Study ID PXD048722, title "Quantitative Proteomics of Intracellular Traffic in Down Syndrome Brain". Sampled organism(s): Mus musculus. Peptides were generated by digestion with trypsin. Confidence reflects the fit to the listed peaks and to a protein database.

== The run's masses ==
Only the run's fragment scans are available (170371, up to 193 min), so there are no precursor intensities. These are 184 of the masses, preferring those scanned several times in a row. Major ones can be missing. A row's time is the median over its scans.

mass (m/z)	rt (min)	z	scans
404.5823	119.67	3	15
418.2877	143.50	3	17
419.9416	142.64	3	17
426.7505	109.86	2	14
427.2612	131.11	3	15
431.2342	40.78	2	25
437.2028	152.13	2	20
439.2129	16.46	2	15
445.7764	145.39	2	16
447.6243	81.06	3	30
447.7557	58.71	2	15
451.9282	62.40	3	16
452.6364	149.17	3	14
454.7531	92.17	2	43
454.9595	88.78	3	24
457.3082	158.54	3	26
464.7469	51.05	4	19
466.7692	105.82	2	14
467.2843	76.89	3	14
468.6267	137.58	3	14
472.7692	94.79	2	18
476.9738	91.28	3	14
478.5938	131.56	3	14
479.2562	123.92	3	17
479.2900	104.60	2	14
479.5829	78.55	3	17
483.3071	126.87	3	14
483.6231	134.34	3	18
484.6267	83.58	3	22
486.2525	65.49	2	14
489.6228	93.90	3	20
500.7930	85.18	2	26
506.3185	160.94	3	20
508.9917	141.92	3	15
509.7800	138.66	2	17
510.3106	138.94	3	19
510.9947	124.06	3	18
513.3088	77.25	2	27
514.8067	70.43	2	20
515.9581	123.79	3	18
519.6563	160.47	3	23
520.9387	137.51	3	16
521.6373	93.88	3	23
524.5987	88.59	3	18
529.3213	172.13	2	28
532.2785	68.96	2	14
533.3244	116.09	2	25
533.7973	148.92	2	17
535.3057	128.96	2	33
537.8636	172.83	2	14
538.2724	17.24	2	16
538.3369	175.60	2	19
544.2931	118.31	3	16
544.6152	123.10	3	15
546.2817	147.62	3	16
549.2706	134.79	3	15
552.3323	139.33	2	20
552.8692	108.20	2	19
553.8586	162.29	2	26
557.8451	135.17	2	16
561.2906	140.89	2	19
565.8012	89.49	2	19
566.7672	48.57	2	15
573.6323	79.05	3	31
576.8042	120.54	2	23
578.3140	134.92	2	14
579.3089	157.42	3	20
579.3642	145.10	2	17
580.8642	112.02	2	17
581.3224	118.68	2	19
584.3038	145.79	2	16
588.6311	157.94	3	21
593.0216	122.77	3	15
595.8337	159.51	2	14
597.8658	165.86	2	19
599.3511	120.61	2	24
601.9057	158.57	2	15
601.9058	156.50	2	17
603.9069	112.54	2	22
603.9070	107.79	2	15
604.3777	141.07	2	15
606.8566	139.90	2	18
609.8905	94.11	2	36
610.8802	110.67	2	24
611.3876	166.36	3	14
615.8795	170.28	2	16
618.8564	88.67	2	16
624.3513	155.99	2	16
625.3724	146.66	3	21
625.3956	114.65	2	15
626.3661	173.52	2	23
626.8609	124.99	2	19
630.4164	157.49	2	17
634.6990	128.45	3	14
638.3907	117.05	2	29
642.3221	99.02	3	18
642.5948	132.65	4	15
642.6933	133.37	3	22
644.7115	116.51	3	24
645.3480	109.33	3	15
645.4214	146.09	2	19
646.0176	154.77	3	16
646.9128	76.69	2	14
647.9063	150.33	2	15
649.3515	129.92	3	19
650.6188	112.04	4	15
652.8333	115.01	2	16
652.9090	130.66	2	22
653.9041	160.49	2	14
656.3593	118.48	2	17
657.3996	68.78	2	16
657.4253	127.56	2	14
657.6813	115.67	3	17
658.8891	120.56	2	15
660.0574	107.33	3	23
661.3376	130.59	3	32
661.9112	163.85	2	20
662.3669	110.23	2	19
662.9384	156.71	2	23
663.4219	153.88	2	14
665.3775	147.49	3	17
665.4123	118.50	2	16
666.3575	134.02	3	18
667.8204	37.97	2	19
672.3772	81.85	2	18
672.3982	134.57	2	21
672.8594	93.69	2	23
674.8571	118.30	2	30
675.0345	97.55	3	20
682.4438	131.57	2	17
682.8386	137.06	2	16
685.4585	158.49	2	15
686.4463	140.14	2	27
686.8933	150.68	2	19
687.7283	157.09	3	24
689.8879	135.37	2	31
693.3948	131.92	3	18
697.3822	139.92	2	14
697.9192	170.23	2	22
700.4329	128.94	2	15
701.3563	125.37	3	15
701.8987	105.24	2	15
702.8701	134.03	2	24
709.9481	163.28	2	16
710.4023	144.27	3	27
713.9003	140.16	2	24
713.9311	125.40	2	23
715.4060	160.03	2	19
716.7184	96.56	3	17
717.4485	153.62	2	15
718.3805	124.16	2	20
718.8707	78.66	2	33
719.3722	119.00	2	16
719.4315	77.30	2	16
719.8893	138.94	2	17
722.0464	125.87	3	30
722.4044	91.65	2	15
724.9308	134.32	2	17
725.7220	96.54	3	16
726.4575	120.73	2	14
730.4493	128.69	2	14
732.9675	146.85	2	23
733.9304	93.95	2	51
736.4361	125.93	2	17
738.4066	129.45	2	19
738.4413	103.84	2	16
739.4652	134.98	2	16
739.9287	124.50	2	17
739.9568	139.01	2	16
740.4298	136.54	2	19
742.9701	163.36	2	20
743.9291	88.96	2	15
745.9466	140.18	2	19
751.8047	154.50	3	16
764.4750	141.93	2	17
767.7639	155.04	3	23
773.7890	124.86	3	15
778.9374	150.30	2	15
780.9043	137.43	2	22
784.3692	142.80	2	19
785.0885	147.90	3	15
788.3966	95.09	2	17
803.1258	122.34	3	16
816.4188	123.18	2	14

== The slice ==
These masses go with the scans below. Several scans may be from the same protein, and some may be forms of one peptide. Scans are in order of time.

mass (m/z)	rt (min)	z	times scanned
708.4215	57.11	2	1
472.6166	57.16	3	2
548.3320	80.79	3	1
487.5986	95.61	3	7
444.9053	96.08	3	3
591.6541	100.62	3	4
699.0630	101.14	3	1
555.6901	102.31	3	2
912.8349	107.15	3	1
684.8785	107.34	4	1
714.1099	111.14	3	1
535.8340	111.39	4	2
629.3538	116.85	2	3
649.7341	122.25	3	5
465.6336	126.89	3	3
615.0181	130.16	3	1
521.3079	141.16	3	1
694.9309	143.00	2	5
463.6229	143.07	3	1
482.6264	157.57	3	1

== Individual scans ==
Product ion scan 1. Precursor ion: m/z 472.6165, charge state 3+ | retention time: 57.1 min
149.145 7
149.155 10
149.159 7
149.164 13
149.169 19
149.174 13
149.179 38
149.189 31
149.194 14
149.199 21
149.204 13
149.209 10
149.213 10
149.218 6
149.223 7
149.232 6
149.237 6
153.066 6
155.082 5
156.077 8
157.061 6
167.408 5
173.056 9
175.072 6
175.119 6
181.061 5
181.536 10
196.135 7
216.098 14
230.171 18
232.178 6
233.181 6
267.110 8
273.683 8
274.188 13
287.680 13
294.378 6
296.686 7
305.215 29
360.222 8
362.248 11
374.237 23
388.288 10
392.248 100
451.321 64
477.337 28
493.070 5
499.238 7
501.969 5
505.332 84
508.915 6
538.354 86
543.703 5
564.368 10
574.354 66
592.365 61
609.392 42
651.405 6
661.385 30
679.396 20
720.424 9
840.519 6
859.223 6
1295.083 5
Best hit: [TMTpro]-SLSSQASK[TMTpro] (99%)
Source protein: Fructosamine-3-kinase (Fn3k, Q9ER35)
Assigned peaks:
  451.321 y1
  538.354 y2
  609.392 y3
  392.248 b1
  505.332 b2
  592.365 b3
  679.396 b4
  296.686 y3-NH3++
  720.424 y4-NH3
  360.222 y4-H2O++
  574.354 b3-H2O
  661.385 b4-H2O
  477.337 a2
  564.368 a3
  651.405 a4
  157.061 internal SS-H2O
  175.072 internal SS
  216.098 internal SQ
  305.215 whole tag

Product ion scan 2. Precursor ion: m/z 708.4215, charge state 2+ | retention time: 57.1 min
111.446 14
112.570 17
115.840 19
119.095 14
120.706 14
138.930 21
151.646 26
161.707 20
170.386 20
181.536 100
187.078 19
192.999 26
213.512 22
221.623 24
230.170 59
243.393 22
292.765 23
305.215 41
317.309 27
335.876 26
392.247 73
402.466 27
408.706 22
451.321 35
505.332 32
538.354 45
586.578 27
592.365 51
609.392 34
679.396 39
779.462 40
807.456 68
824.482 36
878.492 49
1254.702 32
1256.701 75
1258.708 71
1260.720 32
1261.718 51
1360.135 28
The same neutral mass as scan 1, at another charge and at about the same time. Shared peaks include that scan's b1, b2, b3, b4, y1, y2 and y3.
Best hit: [TMTpro]-SLSSQASK[TMTpro] (99%)
Source protein: Fructosamine-3-kinase (Fn3k, Q9ER35)
Assigned peaks:
  451.321 y1
  538.354 y2
  609.392 y3
  824.482 y5
  392.247 b1
  505.332 b2
  592.365 b3
  679.396 b4
  807.456 b5
  878.492 b6
  779.462 a5
  305.215 whole tag

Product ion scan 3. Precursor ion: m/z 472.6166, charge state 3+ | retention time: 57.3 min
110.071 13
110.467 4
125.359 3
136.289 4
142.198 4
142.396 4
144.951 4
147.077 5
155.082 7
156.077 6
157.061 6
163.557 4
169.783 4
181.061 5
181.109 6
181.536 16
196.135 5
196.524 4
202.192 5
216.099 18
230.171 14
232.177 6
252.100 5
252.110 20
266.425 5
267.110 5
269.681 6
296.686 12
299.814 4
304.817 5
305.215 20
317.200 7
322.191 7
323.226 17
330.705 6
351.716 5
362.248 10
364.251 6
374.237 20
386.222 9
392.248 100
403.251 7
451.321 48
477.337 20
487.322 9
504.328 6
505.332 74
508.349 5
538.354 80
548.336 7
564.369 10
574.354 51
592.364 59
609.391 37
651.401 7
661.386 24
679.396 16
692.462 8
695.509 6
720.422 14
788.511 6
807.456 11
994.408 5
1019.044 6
Same precursor as scan 1 and at about the same time. The peaks in common include that scan's b1, b2, b3, b4, y1, y2 and y3.
Best hit: [TMTpro]-SLSSQASK[TMTpro] (99%)
Source protein: Fructosamine-3-kinase (Fn3k, Q9ER35)
Assigned peaks:
  451.321 y1
  538.354 y2
  269.681 y2++
  609.391 y3
  392.248 b1
  505.332 b2
  592.364 b3
  679.396 b4
  807.456 b5
  296.686 y3-NH3++
  720.422 y4-NH3
  487.322 b2-H2O
  574.354 b3-H2O
  661.386 b4-H2O
  364.251 a1
  477.337 a2
  564.369 a3
  651.401 a4
  216.099 internal SQ
  305.215 whole tag

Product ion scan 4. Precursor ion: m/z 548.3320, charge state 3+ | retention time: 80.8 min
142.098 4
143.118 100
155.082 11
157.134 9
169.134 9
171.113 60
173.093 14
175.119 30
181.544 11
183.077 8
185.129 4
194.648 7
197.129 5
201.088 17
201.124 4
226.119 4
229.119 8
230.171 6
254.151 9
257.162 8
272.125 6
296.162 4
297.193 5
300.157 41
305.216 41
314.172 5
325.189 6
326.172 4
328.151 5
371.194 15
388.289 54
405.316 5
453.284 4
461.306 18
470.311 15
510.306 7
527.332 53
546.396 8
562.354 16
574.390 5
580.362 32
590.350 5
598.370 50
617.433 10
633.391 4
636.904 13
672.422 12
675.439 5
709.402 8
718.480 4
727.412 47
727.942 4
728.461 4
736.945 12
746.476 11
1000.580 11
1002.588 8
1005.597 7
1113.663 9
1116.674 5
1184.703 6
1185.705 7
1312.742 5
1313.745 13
Best hit: AVEALK[TMTpro]EAGPVVR (99%)
Source protein: Disks large homolog 3 (Dlg3, P70175)
Assigned peaks:
  175.119 y1
  470.311 y4
  527.332 y5
  598.370 y6
  727.412 y7
  580.362 y8++
  636.904 y9++
  672.422 y10++
  736.945 y11++
  171.113 b2
  300.157 b3
  371.194 b4
  257.162 y2-NH3
  453.284 y4-NH3
  510.306 y5-NH3
  709.402 y7-H2O
  727.942 y11-H2O++
  143.118 a2
  155.082 internal GP
  157.134 internal AL-CO
  169.134 internal PV-CO
  173.093 internal EA-CO
  183.077 internal EA-H2O
  185.129 internal AL
  197.129 internal PV
  201.088 internal EA
  201.124 internal VE-CO
  226.119 internal AGP
  229.119 internal VE
  254.151 internal GPV
  296.162 internal EAL-H2O
  314.172 internal EAL
  325.189 internal AGPV
  546.396 internal LK[TMTpro]
  562.354 internal K[TMTpro]E
  617.433 internal ALK[TMTpro]
  633.391 internal K[TMTpro]EA
  675.439 internal LK[TMTpro]E
  746.476 internal EALK[TMTpro]
  305.216 whole tag

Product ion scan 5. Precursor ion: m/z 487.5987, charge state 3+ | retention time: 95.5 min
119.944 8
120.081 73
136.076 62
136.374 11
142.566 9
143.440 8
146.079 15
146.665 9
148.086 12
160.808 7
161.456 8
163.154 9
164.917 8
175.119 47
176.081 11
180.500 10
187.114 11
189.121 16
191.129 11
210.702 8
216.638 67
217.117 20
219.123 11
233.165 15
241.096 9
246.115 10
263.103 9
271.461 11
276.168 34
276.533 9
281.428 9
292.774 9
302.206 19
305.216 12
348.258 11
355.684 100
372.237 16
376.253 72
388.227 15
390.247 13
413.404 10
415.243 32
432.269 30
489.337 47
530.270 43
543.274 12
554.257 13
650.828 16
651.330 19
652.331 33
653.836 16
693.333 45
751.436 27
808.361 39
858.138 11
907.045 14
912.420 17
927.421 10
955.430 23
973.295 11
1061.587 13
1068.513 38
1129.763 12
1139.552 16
Best hit: [TMTpro]-ALFDYDRTR (99%)
Source protein: Disks large homolog 3 (Dlg3, P70175)
Assigned peaks:
  175.119 y1
  276.168 y2
  432.269 y3
  216.638 y3++
  355.684 y5++
  543.274 y8++
  376.253 b1
  489.337 b2
  751.436 b4
  415.243 y3-NH3
  530.270 y4-NH3
  693.333 y5-NH3
  808.361 y6-NH3
  955.430 y7-NH3
  1068.513 y8-NH3
  348.258 a1
  263.103 internal FD
  120.081 immonium F
  136.076 immonium Y
  305.216 whole tag

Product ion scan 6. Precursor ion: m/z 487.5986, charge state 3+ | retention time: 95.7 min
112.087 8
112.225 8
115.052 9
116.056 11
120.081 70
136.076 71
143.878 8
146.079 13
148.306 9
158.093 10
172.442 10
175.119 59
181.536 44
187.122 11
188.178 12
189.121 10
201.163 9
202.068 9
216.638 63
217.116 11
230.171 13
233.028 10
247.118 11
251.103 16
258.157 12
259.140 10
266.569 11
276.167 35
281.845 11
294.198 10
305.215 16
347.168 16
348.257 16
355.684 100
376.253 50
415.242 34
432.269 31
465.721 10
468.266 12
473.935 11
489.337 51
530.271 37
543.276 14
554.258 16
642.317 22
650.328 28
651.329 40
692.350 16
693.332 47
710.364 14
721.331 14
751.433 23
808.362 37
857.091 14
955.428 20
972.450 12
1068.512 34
Same precursor as scan 5 and at about the same time. Shared peaks include scan 5's b2, b4, y1, y2, y3, y3++, y5++ and y8++.
Best hit: [TMTpro]-ALFDYDRTR (99%)
Source protein: Disks large homolog 3 (Dlg3, P70175)
Assigned peaks:
  175.119 y1
  276.167 y2
  432.269 y3
  216.638 y3++
  710.364 y5
  355.684 y5++
  972.450 y7
  543.276 y8++
  376.253 b1
  489.337 b2
  751.433 b4
  158.093 y1-NH3
  258.157 y2-H2O
  259.140 y2-NH3
  415.242 y3-NH3
  530.271 y4-NH3
  692.350 y5-H2O
  693.332 y5-NH3
  347.168 y5-NH3++
  808.362 y6-NH3
  955.428 y7-NH3
  1068.512 y8-NH3
  348.257 a1
  112.087 immonium R-NH3
  120.081 immonium F
  136.076 immonium Y
  305.215 whole tag

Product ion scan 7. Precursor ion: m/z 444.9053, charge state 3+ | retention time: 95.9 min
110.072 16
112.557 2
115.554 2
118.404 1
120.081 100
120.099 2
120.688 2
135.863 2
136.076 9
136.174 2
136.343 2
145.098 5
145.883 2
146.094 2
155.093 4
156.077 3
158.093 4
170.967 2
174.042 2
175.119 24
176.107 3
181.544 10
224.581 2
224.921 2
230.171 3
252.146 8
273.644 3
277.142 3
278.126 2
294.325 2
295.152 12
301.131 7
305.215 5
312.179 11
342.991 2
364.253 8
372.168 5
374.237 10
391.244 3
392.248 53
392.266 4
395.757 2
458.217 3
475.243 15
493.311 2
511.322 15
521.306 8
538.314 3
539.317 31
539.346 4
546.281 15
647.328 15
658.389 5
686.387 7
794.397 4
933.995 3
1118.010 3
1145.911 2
Best hit: [TMTpro]-SFFTAYHR (99%)
Source protein: Fructosamine-3-kinase (Fn3k, Q9ER35)
Assigned peaks:
  175.119 y1
  312.179 y2
  475.243 y3
  546.281 y4
  273.644 y4++
  647.328 y5
  794.397 y6
  392.248 b1
  539.317 b2
  686.387 b3
  158.093 y1-NH3
  295.152 y2-NH3
  458.217 y3-NH3
  521.306 b2-H2O
  364.253 a1
  511.322 a2
  658.389 a3
  301.131 internal YH
  372.168 internal AYH
  110.072 immonium H
  120.081 immonium F
  136.076 immonium Y
  305.215 whole tag

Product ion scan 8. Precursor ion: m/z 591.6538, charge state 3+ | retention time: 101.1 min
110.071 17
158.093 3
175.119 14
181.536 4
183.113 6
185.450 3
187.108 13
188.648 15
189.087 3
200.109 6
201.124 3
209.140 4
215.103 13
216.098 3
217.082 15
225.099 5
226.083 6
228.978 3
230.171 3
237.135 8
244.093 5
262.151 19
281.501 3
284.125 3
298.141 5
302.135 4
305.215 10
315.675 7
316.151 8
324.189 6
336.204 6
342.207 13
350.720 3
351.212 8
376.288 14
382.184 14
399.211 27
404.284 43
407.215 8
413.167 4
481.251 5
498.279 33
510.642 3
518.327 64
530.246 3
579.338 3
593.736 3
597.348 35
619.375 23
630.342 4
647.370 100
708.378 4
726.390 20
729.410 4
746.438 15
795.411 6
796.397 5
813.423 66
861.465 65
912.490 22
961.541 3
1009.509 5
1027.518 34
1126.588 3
Best hit: [TMTpro]-VNEVDVSEVVHSR (99%)
Source protein: Disks large homolog 3 (Dlg3, P70175)
Assigned peaks:
  175.119 y1
  262.151 y2
  399.211 y3
  200.109 y3++
  498.279 y4
  597.348 y5
  726.390 y6
  813.423 y7
  407.215 y7++
  912.490 y8
  1027.518 y9
  1126.588 y10
  404.284 b1
  518.327 b2
  647.370 b3
  746.438 b4
  861.465 b5
  158.093 y1-NH3
  382.184 y3-NH3
  481.251 y4-NH3
  579.338 y5-H2O
  708.378 y6-H2O
  795.411 y7-H2O
  796.397 y7-NH3
  1009.509 y9-H2O
  630.342 b3-NH3
  729.410 b4-NH3
  376.288 a1
  619.375 a3
  187.108 internal VS
  189.087 internal SE-CO
  209.140 internal VH-CO
  215.103 internal VD
  216.098 internal NE-CO
  217.082 internal SE
  225.099 internal HS
  226.083 internal NE-H2O
  237.135 internal VH
  244.093 internal NE
  284.125 internal DVS-H2O
  298.141 internal VSE-H2O
  302.135 internal DVS
  316.151 internal VSE
  336.204 internal VVH
  110.071 immonium H
  305.215 whole tag

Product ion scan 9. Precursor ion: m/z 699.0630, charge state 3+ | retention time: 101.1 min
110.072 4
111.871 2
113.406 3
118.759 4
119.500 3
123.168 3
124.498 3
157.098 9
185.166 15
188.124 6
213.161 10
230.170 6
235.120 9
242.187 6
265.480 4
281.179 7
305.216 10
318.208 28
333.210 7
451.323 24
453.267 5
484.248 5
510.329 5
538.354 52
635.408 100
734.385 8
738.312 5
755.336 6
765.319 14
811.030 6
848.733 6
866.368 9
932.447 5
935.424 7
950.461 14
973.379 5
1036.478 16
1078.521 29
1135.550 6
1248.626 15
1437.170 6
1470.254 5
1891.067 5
Best hit: LVTPHGESEQIGVIPSK[TMTpro] (99%)
Source protein: Disks large homolog 3 (Dlg3, P70175)
Assigned peaks:
  451.323 y1
  538.354 y2
  635.408 y3
  318.208 y3++
  213.161 b2
  734.385 b7
  950.461 b9
  1078.521 b10
  1248.626 b12
  932.447 b9-H2O
  185.166 a2
  157.098 internal GV
  235.120 internal PH
  110.072 immonium H
  305.216 whole tag

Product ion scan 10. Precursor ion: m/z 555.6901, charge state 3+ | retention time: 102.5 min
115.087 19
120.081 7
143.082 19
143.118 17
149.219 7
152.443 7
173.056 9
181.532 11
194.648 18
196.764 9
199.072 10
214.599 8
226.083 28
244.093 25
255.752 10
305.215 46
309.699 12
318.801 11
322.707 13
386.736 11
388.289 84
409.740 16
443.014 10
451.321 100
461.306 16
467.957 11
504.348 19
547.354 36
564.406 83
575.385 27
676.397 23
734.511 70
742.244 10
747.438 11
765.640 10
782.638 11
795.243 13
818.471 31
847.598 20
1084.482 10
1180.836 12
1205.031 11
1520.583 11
Best hit: AAK[TMTpro]NEIGILK[TMTpro] (99%)
Source protein: CaM kinase-like vesicle-associated protein (Camkv, Q3UHL1)
Assigned peaks:
  451.321 y1
  564.406 y2
  734.511 y4
  847.598 y5
  143.082 b2
  575.385 b3
  818.471 b5
  409.740 b5++
  115.087 a2
  226.083 internal NE-H2O
  244.093 internal NE
  504.348 internal AK[TMTpro]
  547.354 internal K[TMTpro]N
  676.397 internal K[TMTpro]NE
  747.438 internal AK[TMTpro]NE
  305.215 whole tag

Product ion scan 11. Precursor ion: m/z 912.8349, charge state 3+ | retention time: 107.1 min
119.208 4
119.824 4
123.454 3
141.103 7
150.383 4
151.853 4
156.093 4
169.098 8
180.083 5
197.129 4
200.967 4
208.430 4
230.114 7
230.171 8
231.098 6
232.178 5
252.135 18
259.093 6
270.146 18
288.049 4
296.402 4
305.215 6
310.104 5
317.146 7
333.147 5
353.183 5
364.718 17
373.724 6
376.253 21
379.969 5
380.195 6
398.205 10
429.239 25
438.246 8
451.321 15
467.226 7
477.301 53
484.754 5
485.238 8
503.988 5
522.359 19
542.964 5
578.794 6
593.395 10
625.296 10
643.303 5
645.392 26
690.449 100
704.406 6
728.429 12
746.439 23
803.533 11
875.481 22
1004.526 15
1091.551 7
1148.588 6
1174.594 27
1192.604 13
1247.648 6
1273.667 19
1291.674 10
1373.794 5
Best hit: [TMTpro]-ATPATEESTVPATQSSALPAAK[TMTpro] (99%)
Source protein: CaM kinase-like vesicle-associated protein (Camkv, Q3UHL1)
Assigned peaks:
  451.321 y1
  522.359 y2
  593.395 y3
  690.449 y4
  803.533 y5
  376.253 b1
  477.301 b2
  645.392 b4
  746.439 b5
  875.481 b6
  1004.526 b7
  1091.551 b8
  1192.604 b9
  1291.674 b10
  728.429 b5-H2O
  1174.594 b9-H2O
  1273.667 b10-H2O
  141.103 internal PA-CO
  169.098 internal PA
  197.129 internal VP
  230.114 internal TQ
  231.098 internal TE
  252.135 internal TPA-H2O
  259.093 internal EE
  270.146 internal TPA
  317.146 internal TQS
  398.205 internal PATQ
  485.238 internal PATQS
  305.215 whole tag

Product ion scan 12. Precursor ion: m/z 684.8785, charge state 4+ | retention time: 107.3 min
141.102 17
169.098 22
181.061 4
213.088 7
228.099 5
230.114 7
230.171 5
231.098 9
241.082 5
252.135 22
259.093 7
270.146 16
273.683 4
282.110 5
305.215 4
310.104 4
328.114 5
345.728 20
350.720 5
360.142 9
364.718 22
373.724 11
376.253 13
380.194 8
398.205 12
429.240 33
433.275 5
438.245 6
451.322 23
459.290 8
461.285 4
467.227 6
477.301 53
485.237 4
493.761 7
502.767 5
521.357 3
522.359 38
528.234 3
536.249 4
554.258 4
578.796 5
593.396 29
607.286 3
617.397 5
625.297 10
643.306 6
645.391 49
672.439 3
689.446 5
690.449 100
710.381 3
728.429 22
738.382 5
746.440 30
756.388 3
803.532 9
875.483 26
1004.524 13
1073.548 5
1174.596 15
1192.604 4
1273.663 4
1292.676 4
Same neutral mass as scan 11, in a different charge state and at about the same time. Recurring here: scan 11's b6, b7, b9, y1, y2, y3, y4 and y5.
Best hit: [TMTpro]-ATPATEESTVPATQSSALPAAK[TMTpro] (99%)
Source protein: CaM kinase-like vesicle-associated protein (Camkv, Q3UHL1)
Assigned peaks:
  451.322 y1
  522.359 y2
  593.396 y3
  690.449 y4
  345.728 y4++
  803.532 y5
  376.253 b1
  477.301 b2
  645.391 b4
  746.440 b5
  875.483 b6
  1004.524 b7
  1192.604 b9
  672.439 y4-H2O
  459.290 b2-H2O
  728.429 b5-H2O
  1073.548 b8-H2O
  1174.596 b9-H2O
  1273.663 b10-H2O
  617.397 a4
  141.102 internal PA-CO
  169.098 internal PA
  213.088 internal TE-H2O
  230.114 internal TQ
  231.098 internal TE
  241.082 internal EE-H2O
  252.135 internal TPA-H2O
  259.093 internal EE
  270.146 internal TPA
  360.142 internal TEE
  398.205 internal PATQ
  485.237 internal PATQS
  528.234 internal PATEE
  305.215 whole tag

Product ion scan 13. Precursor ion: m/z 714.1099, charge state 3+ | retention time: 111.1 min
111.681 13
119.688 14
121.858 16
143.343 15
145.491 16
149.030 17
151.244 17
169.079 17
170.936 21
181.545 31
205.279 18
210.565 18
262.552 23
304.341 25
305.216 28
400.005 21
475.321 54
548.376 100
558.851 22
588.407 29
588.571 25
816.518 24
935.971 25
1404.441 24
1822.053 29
Best hit: [TMTpro]-AVLIDK[TMTpro]DQTPK[TMTpro] (90%)
Source protein: 3-hydroxyisobutyryl-CoA hydrolase, mitochondrial (Hibch, Q8QZS1)
Assigned peaks:
  548.376 y2
  475.321 b2
  588.407 b3
  816.518 b5
  305.216 whole tag

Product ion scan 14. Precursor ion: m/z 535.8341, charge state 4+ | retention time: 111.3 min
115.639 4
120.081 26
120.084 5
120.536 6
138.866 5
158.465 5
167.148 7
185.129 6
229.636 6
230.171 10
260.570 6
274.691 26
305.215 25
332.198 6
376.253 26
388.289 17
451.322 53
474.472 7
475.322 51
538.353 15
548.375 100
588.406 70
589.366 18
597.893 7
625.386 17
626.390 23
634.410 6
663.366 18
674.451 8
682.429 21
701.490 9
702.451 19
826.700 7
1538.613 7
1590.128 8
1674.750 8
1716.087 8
Same neutral mass as scan 13, at another charge and at about the same time. Recurring here: scan 13's b2, b3 and y2.
Best hit: [TMTpro]-AVLIDK[TMTpro]DQTPK[TMTpro] (99%)
Source protein: 3-hydroxyisobutyryl-CoA hydrolase, mitochondrial (Hibch, Q8QZS1)
Assigned peaks:
  451.322 y1
  548.375 y2
  274.691 y2++
  376.253 b1
  475.322 b2
  588.406 b3
  701.490 b4
  682.429 b7++
  663.366 internal DK[TMTpro]D
  305.215 whole tag

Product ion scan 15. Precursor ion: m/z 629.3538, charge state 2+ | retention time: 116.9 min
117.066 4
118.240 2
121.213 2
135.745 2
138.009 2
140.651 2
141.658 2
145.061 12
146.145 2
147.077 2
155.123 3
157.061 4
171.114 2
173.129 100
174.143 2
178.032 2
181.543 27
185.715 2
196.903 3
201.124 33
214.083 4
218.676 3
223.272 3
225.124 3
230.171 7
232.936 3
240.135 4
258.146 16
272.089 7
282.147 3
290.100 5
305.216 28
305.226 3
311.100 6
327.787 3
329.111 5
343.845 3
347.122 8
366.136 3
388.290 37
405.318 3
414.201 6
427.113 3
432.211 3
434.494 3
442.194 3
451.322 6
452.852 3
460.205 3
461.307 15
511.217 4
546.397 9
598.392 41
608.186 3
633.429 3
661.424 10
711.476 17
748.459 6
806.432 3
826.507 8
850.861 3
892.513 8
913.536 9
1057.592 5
Best hit: SLGSSDLK[TMTpro]F (99%)
Source protein: 3-hydroxyisobutyryl-CoA hydrolase, mitochondrial (Hibch, Q8QZS1)
Assigned peaks:
  598.392 y2
  711.476 y3
  826.507 y4
  913.536 y5
  1057.592 y7
  201.124 b2
  258.146 b3
  432.211 b5
  240.135 b3-H2O
  414.201 b5-H2O
  173.129 a2
  117.066 internal GS-CO
  145.061 internal GS
  171.114 internal LG
  272.089 internal SSD-H2O
  290.100 internal SSD
  347.122 internal GSSD
  546.397 internal LK[TMTpro]
  661.424 internal DLK[TMTpro]
  748.459 internal SDLK[TMTpro]
  305.216 whole tag

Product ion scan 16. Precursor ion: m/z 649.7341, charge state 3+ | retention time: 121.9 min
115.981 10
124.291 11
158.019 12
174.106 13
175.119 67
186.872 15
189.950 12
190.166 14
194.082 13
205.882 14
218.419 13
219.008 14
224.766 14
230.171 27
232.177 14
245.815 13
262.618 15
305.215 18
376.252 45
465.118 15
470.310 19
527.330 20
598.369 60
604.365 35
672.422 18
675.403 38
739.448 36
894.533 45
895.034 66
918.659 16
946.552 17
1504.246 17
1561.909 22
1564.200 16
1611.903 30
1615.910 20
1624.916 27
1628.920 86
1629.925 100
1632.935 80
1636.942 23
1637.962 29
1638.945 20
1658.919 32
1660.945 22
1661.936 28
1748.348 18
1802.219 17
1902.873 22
Compared with scan 4, the neutral mass is about 304.21 Da heavier. The peaks in common include scan 4's y1, y4, y5, y6 and y10++. Shifted by that mass: that scan's b3 to 604.365, b4 to 675.403.
Best hit: [TMTpro]-AVEALK[TMTpro]EAGPVVR (99%)
Source protein: Disks large homolog 3 (Dlg3, P70175)
Assigned peaks:
  175.119 y1
  470.310 y4
  527.330 y5
  598.369 y6
  672.422 y10++
  376.252 b1
  604.365 b3
  675.403 b4
  739.448 b9++
  305.215 whole tag

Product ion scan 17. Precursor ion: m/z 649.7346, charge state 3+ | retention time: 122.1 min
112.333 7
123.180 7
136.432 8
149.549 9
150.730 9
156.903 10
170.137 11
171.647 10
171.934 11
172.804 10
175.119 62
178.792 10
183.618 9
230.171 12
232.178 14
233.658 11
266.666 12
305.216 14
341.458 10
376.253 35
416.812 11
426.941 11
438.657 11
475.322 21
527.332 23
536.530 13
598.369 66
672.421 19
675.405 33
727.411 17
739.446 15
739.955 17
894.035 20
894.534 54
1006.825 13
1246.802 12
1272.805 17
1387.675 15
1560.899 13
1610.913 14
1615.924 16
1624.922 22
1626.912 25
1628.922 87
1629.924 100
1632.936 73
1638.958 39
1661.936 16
Same precursor as scan 16 and at about the same time. The peaks in common include scan 16's b1, b4, b9++, y1, y5, y6 and y10++.
Best hit: [TMTpro]-AVEALK[TMTpro]EAGPVVR (99%)
Source protein: Disks large homolog 3 (Dlg3, P70175)
Assigned peaks:
  175.119 y1
  527.332 y5
  598.369 y6
  727.411 y7
  1272.805 y9
  672.421 y10++
  376.253 b1
  475.322 b2
  675.405 b4
  739.446 b9++
  305.216 whole tag

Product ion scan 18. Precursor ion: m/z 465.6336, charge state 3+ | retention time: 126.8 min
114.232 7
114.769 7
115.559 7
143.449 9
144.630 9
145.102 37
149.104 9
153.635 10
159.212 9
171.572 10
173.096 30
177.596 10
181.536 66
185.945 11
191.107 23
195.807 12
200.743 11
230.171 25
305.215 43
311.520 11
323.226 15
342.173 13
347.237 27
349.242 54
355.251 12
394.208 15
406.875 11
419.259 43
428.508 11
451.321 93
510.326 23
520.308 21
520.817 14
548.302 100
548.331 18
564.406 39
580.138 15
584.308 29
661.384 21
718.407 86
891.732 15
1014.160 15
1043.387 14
Relative to scan 10, this peptide measures about 270.17 Da lighter. The peaks in common include scan 10's y1 and y2. Shifted by that mass: scan 10's b5 to 548.302 (b2 here).
Best hit: [TMTpro]-NEIGILK[TMTpro] (98%)
Source protein: CaM kinase-like vesicle-associated protein (Camkv, Q3UHL1)
Assigned peaks:
  451.321 y1
  564.406 y2
  419.259 b1
  548.302 b2
  661.384 b3
  718.407 b4
  520.308 a2
  305.215 whole tag

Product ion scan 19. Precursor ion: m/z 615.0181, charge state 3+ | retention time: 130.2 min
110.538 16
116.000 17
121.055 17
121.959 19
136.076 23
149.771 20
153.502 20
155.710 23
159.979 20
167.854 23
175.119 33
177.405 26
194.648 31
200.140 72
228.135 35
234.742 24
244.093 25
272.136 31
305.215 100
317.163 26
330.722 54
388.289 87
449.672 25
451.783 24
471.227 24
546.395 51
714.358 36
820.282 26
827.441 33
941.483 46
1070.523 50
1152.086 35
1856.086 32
Best hit: NLK[TMTpro]LENLVYYNR (99%)
Source protein: CaM kinase-like vesicle-associated protein (Camkv, Q3UHL1)
Assigned peaks:
  175.119 y1
  714.358 y5
  827.441 y6
  941.483 y7
  1070.523 y8
  228.135 b2
  330.722 b3++
  451.783 b5++
  272.136 y2-NH3
  200.140 a2
  136.076 immonium Y
  305.215 whole tag

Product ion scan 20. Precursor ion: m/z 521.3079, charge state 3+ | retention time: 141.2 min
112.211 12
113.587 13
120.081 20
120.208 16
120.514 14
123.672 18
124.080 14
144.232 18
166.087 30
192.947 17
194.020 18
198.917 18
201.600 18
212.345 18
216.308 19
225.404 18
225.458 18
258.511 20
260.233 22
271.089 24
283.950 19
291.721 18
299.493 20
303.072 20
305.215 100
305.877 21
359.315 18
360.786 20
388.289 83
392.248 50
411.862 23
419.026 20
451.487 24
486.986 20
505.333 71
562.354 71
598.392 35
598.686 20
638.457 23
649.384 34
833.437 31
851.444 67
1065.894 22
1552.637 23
Against scan 15, this peptide measures about 304.21 Da heavier. Recurring here: that scan's y2. Shifted by that mass: that scan's b2 to 505.333, b3 to 562.354.
Best hit: [TMTpro]-SLGSSDLK[TMTpro]F (99%)
Source protein: 3-hydroxyisobutyryl-CoA hydrolase, mitochondrial (Hibch, Q8QZS1)
Assigned peaks:
  166.087 y1
  598.392 y2
  392.248 b1
  505.333 b2
  562.354 b3
  649.384 b4
  851.444 b6
  833.437 b6-H2O
  120.081 immonium F
  305.215 whole tag

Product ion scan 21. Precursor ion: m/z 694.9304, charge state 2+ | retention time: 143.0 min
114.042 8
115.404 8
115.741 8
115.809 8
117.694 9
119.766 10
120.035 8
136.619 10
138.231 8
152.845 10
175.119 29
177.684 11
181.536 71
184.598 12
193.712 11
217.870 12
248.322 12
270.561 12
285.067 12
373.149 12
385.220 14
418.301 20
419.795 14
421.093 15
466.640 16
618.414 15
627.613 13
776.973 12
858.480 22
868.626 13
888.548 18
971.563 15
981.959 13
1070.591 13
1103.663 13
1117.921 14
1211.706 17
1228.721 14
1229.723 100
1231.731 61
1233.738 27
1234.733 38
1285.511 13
Best hit: [TMTpro]-ILSVNGVNLR (99%)
Source protein: Disks large homolog 3 (Dlg3, P70175)
Assigned peaks:
  175.119 y1
  858.480 y8
  971.563 y9
  418.301 b1
  618.414 b3
  888.548 b6
  385.220 y3-NH3

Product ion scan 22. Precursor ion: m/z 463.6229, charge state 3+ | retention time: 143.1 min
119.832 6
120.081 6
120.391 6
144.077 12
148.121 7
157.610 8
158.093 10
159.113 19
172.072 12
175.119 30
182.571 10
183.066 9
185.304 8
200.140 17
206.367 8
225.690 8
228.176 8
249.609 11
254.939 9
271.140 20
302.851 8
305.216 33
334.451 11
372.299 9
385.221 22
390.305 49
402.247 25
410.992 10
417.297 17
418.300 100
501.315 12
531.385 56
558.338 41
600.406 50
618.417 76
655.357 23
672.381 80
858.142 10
The same neutral mass as scan 21, at another charge and at about the same time. The peaks in common include scan 21's b1, b3 and y1.
Best hit: [TMTpro]-ILSVNGVNLR (99%)
Source protein: Disks large homolog 3 (Dlg3, P70175)
Assigned peaks:
  175.119 y1
  402.247 y3
  501.315 y4
  558.338 y5
  672.381 y6
  418.300 b1
  531.385 b2
  618.417 b3
  158.093 y1-NH3
  385.221 y3-NH3
  655.357 y6-NH3
  600.406 b3-H2O
  390.305 a1
  144.077 internal NG-CO
  172.072 internal NG
  271.140 internal VNG
  305.216 whole tag

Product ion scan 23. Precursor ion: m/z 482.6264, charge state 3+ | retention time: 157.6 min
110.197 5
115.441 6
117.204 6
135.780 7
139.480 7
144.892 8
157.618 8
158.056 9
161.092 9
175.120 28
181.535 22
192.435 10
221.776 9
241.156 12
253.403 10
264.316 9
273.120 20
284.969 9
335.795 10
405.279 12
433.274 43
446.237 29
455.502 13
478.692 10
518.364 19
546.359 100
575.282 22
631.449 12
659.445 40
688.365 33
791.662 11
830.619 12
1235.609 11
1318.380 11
Best hit: [TMTpro]-GALIVLEGVDR (99%)
Source protein: Thymidylate kinase (Dtymk, P97930)
Assigned peaks:
  175.120 y1
  446.237 y4
  575.282 y5
  688.365 y6
  433.274 b2
  546.359 b3
  659.445 b4
  273.120 y2-NH3
  405.279 a2
  518.364 a3
  631.449 a4

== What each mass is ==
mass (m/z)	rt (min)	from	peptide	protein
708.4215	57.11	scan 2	[TMTpro]-SLSSQASK[TMTpro]	Fn3k
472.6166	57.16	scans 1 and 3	[TMTpro]-SLSSQASK[TMTpro]	Fn3k
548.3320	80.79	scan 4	AVEALK[TMTpro]EAGPVVR	Dlg3
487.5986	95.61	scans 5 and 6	[TMTpro]-ALFDYDRTR	Dlg3
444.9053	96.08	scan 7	[TMTpro]-SFFTAYHR	Fn3k
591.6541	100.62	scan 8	[TMTpro]-VNEVDVSEVVHSR	Dlg3
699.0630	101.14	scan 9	LVTPHGESEQIGVIPSK[TMTpro]	Dlg3
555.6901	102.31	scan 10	AAK[TMTpro]NEIGILK[TMTpro]	Camkv
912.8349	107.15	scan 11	[TMTpro]-ATPATEESTVPATQSSALPAAK[TMTpro]	Camkv
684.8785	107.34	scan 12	[TMTpro]-ATPATEESTVPATQSSALPAAK[TMTpro]	Camkv
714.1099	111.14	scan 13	[TMTpro]-AVLIDK[TMTpro]DQTPK[TMTpro]	Hibch
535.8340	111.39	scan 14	[TMTpro]-AVLIDK[TMTpro]DQTPK[TMTpro]	Hibch
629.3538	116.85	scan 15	SLGSSDLK[TMTpro]F	Hibch
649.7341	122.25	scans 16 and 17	[TMTpro]-AVEALK[TMTpro]EAGPVVR	Dlg3
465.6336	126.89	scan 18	[TMTpro]-NEIGILK[TMTpro]	Camkv
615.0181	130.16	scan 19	NLK[TMTpro]LENLVYYNR	Camkv
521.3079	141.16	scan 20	[TMTpro]-SLGSSDLK[TMTpro]F	Hibch
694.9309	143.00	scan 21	[TMTpro]-ILSVNGVNLR	Dlg3
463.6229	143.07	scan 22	[TMTpro]-ILSVNGVNLR	Dlg3
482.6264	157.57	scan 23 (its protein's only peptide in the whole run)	[TMTpro]-GALIVLEGVDR	Dtymk (rests on one peptide)

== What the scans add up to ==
- Scans 1, 2, 3 and 7: 2 peptides of Fructosamine-3-kinase (Fn3k, Q9ER35). These scans cover residues 95-102 and 258-265 of its 309 residues.
- Scans 4, 5, 6, 8, 9, 16, 17, 21 and 22: 5 peptides of Disks large homolog 3 (Dlg3, P70175). These scans cover residues 204-229, 450-459, 526-534 and 566-582 of its 849 residues.
- Scans 10, 11, 12, 18 and 19: 4 peptides of CaM kinase-like vesicle-associated protein (Camkv, Q3UHL1). These scans cover residues 66-75, 145-156 and 445-466 of its 512 residues.
- Scans 13, 14, 15 and 20: 2 peptides of 3-hydroxyisobutyryl-CoA hydrolase, mitochondrial (Hibch, Q8QZS1). These scans cover residues 347-357 and 377-385 of its 385 residues.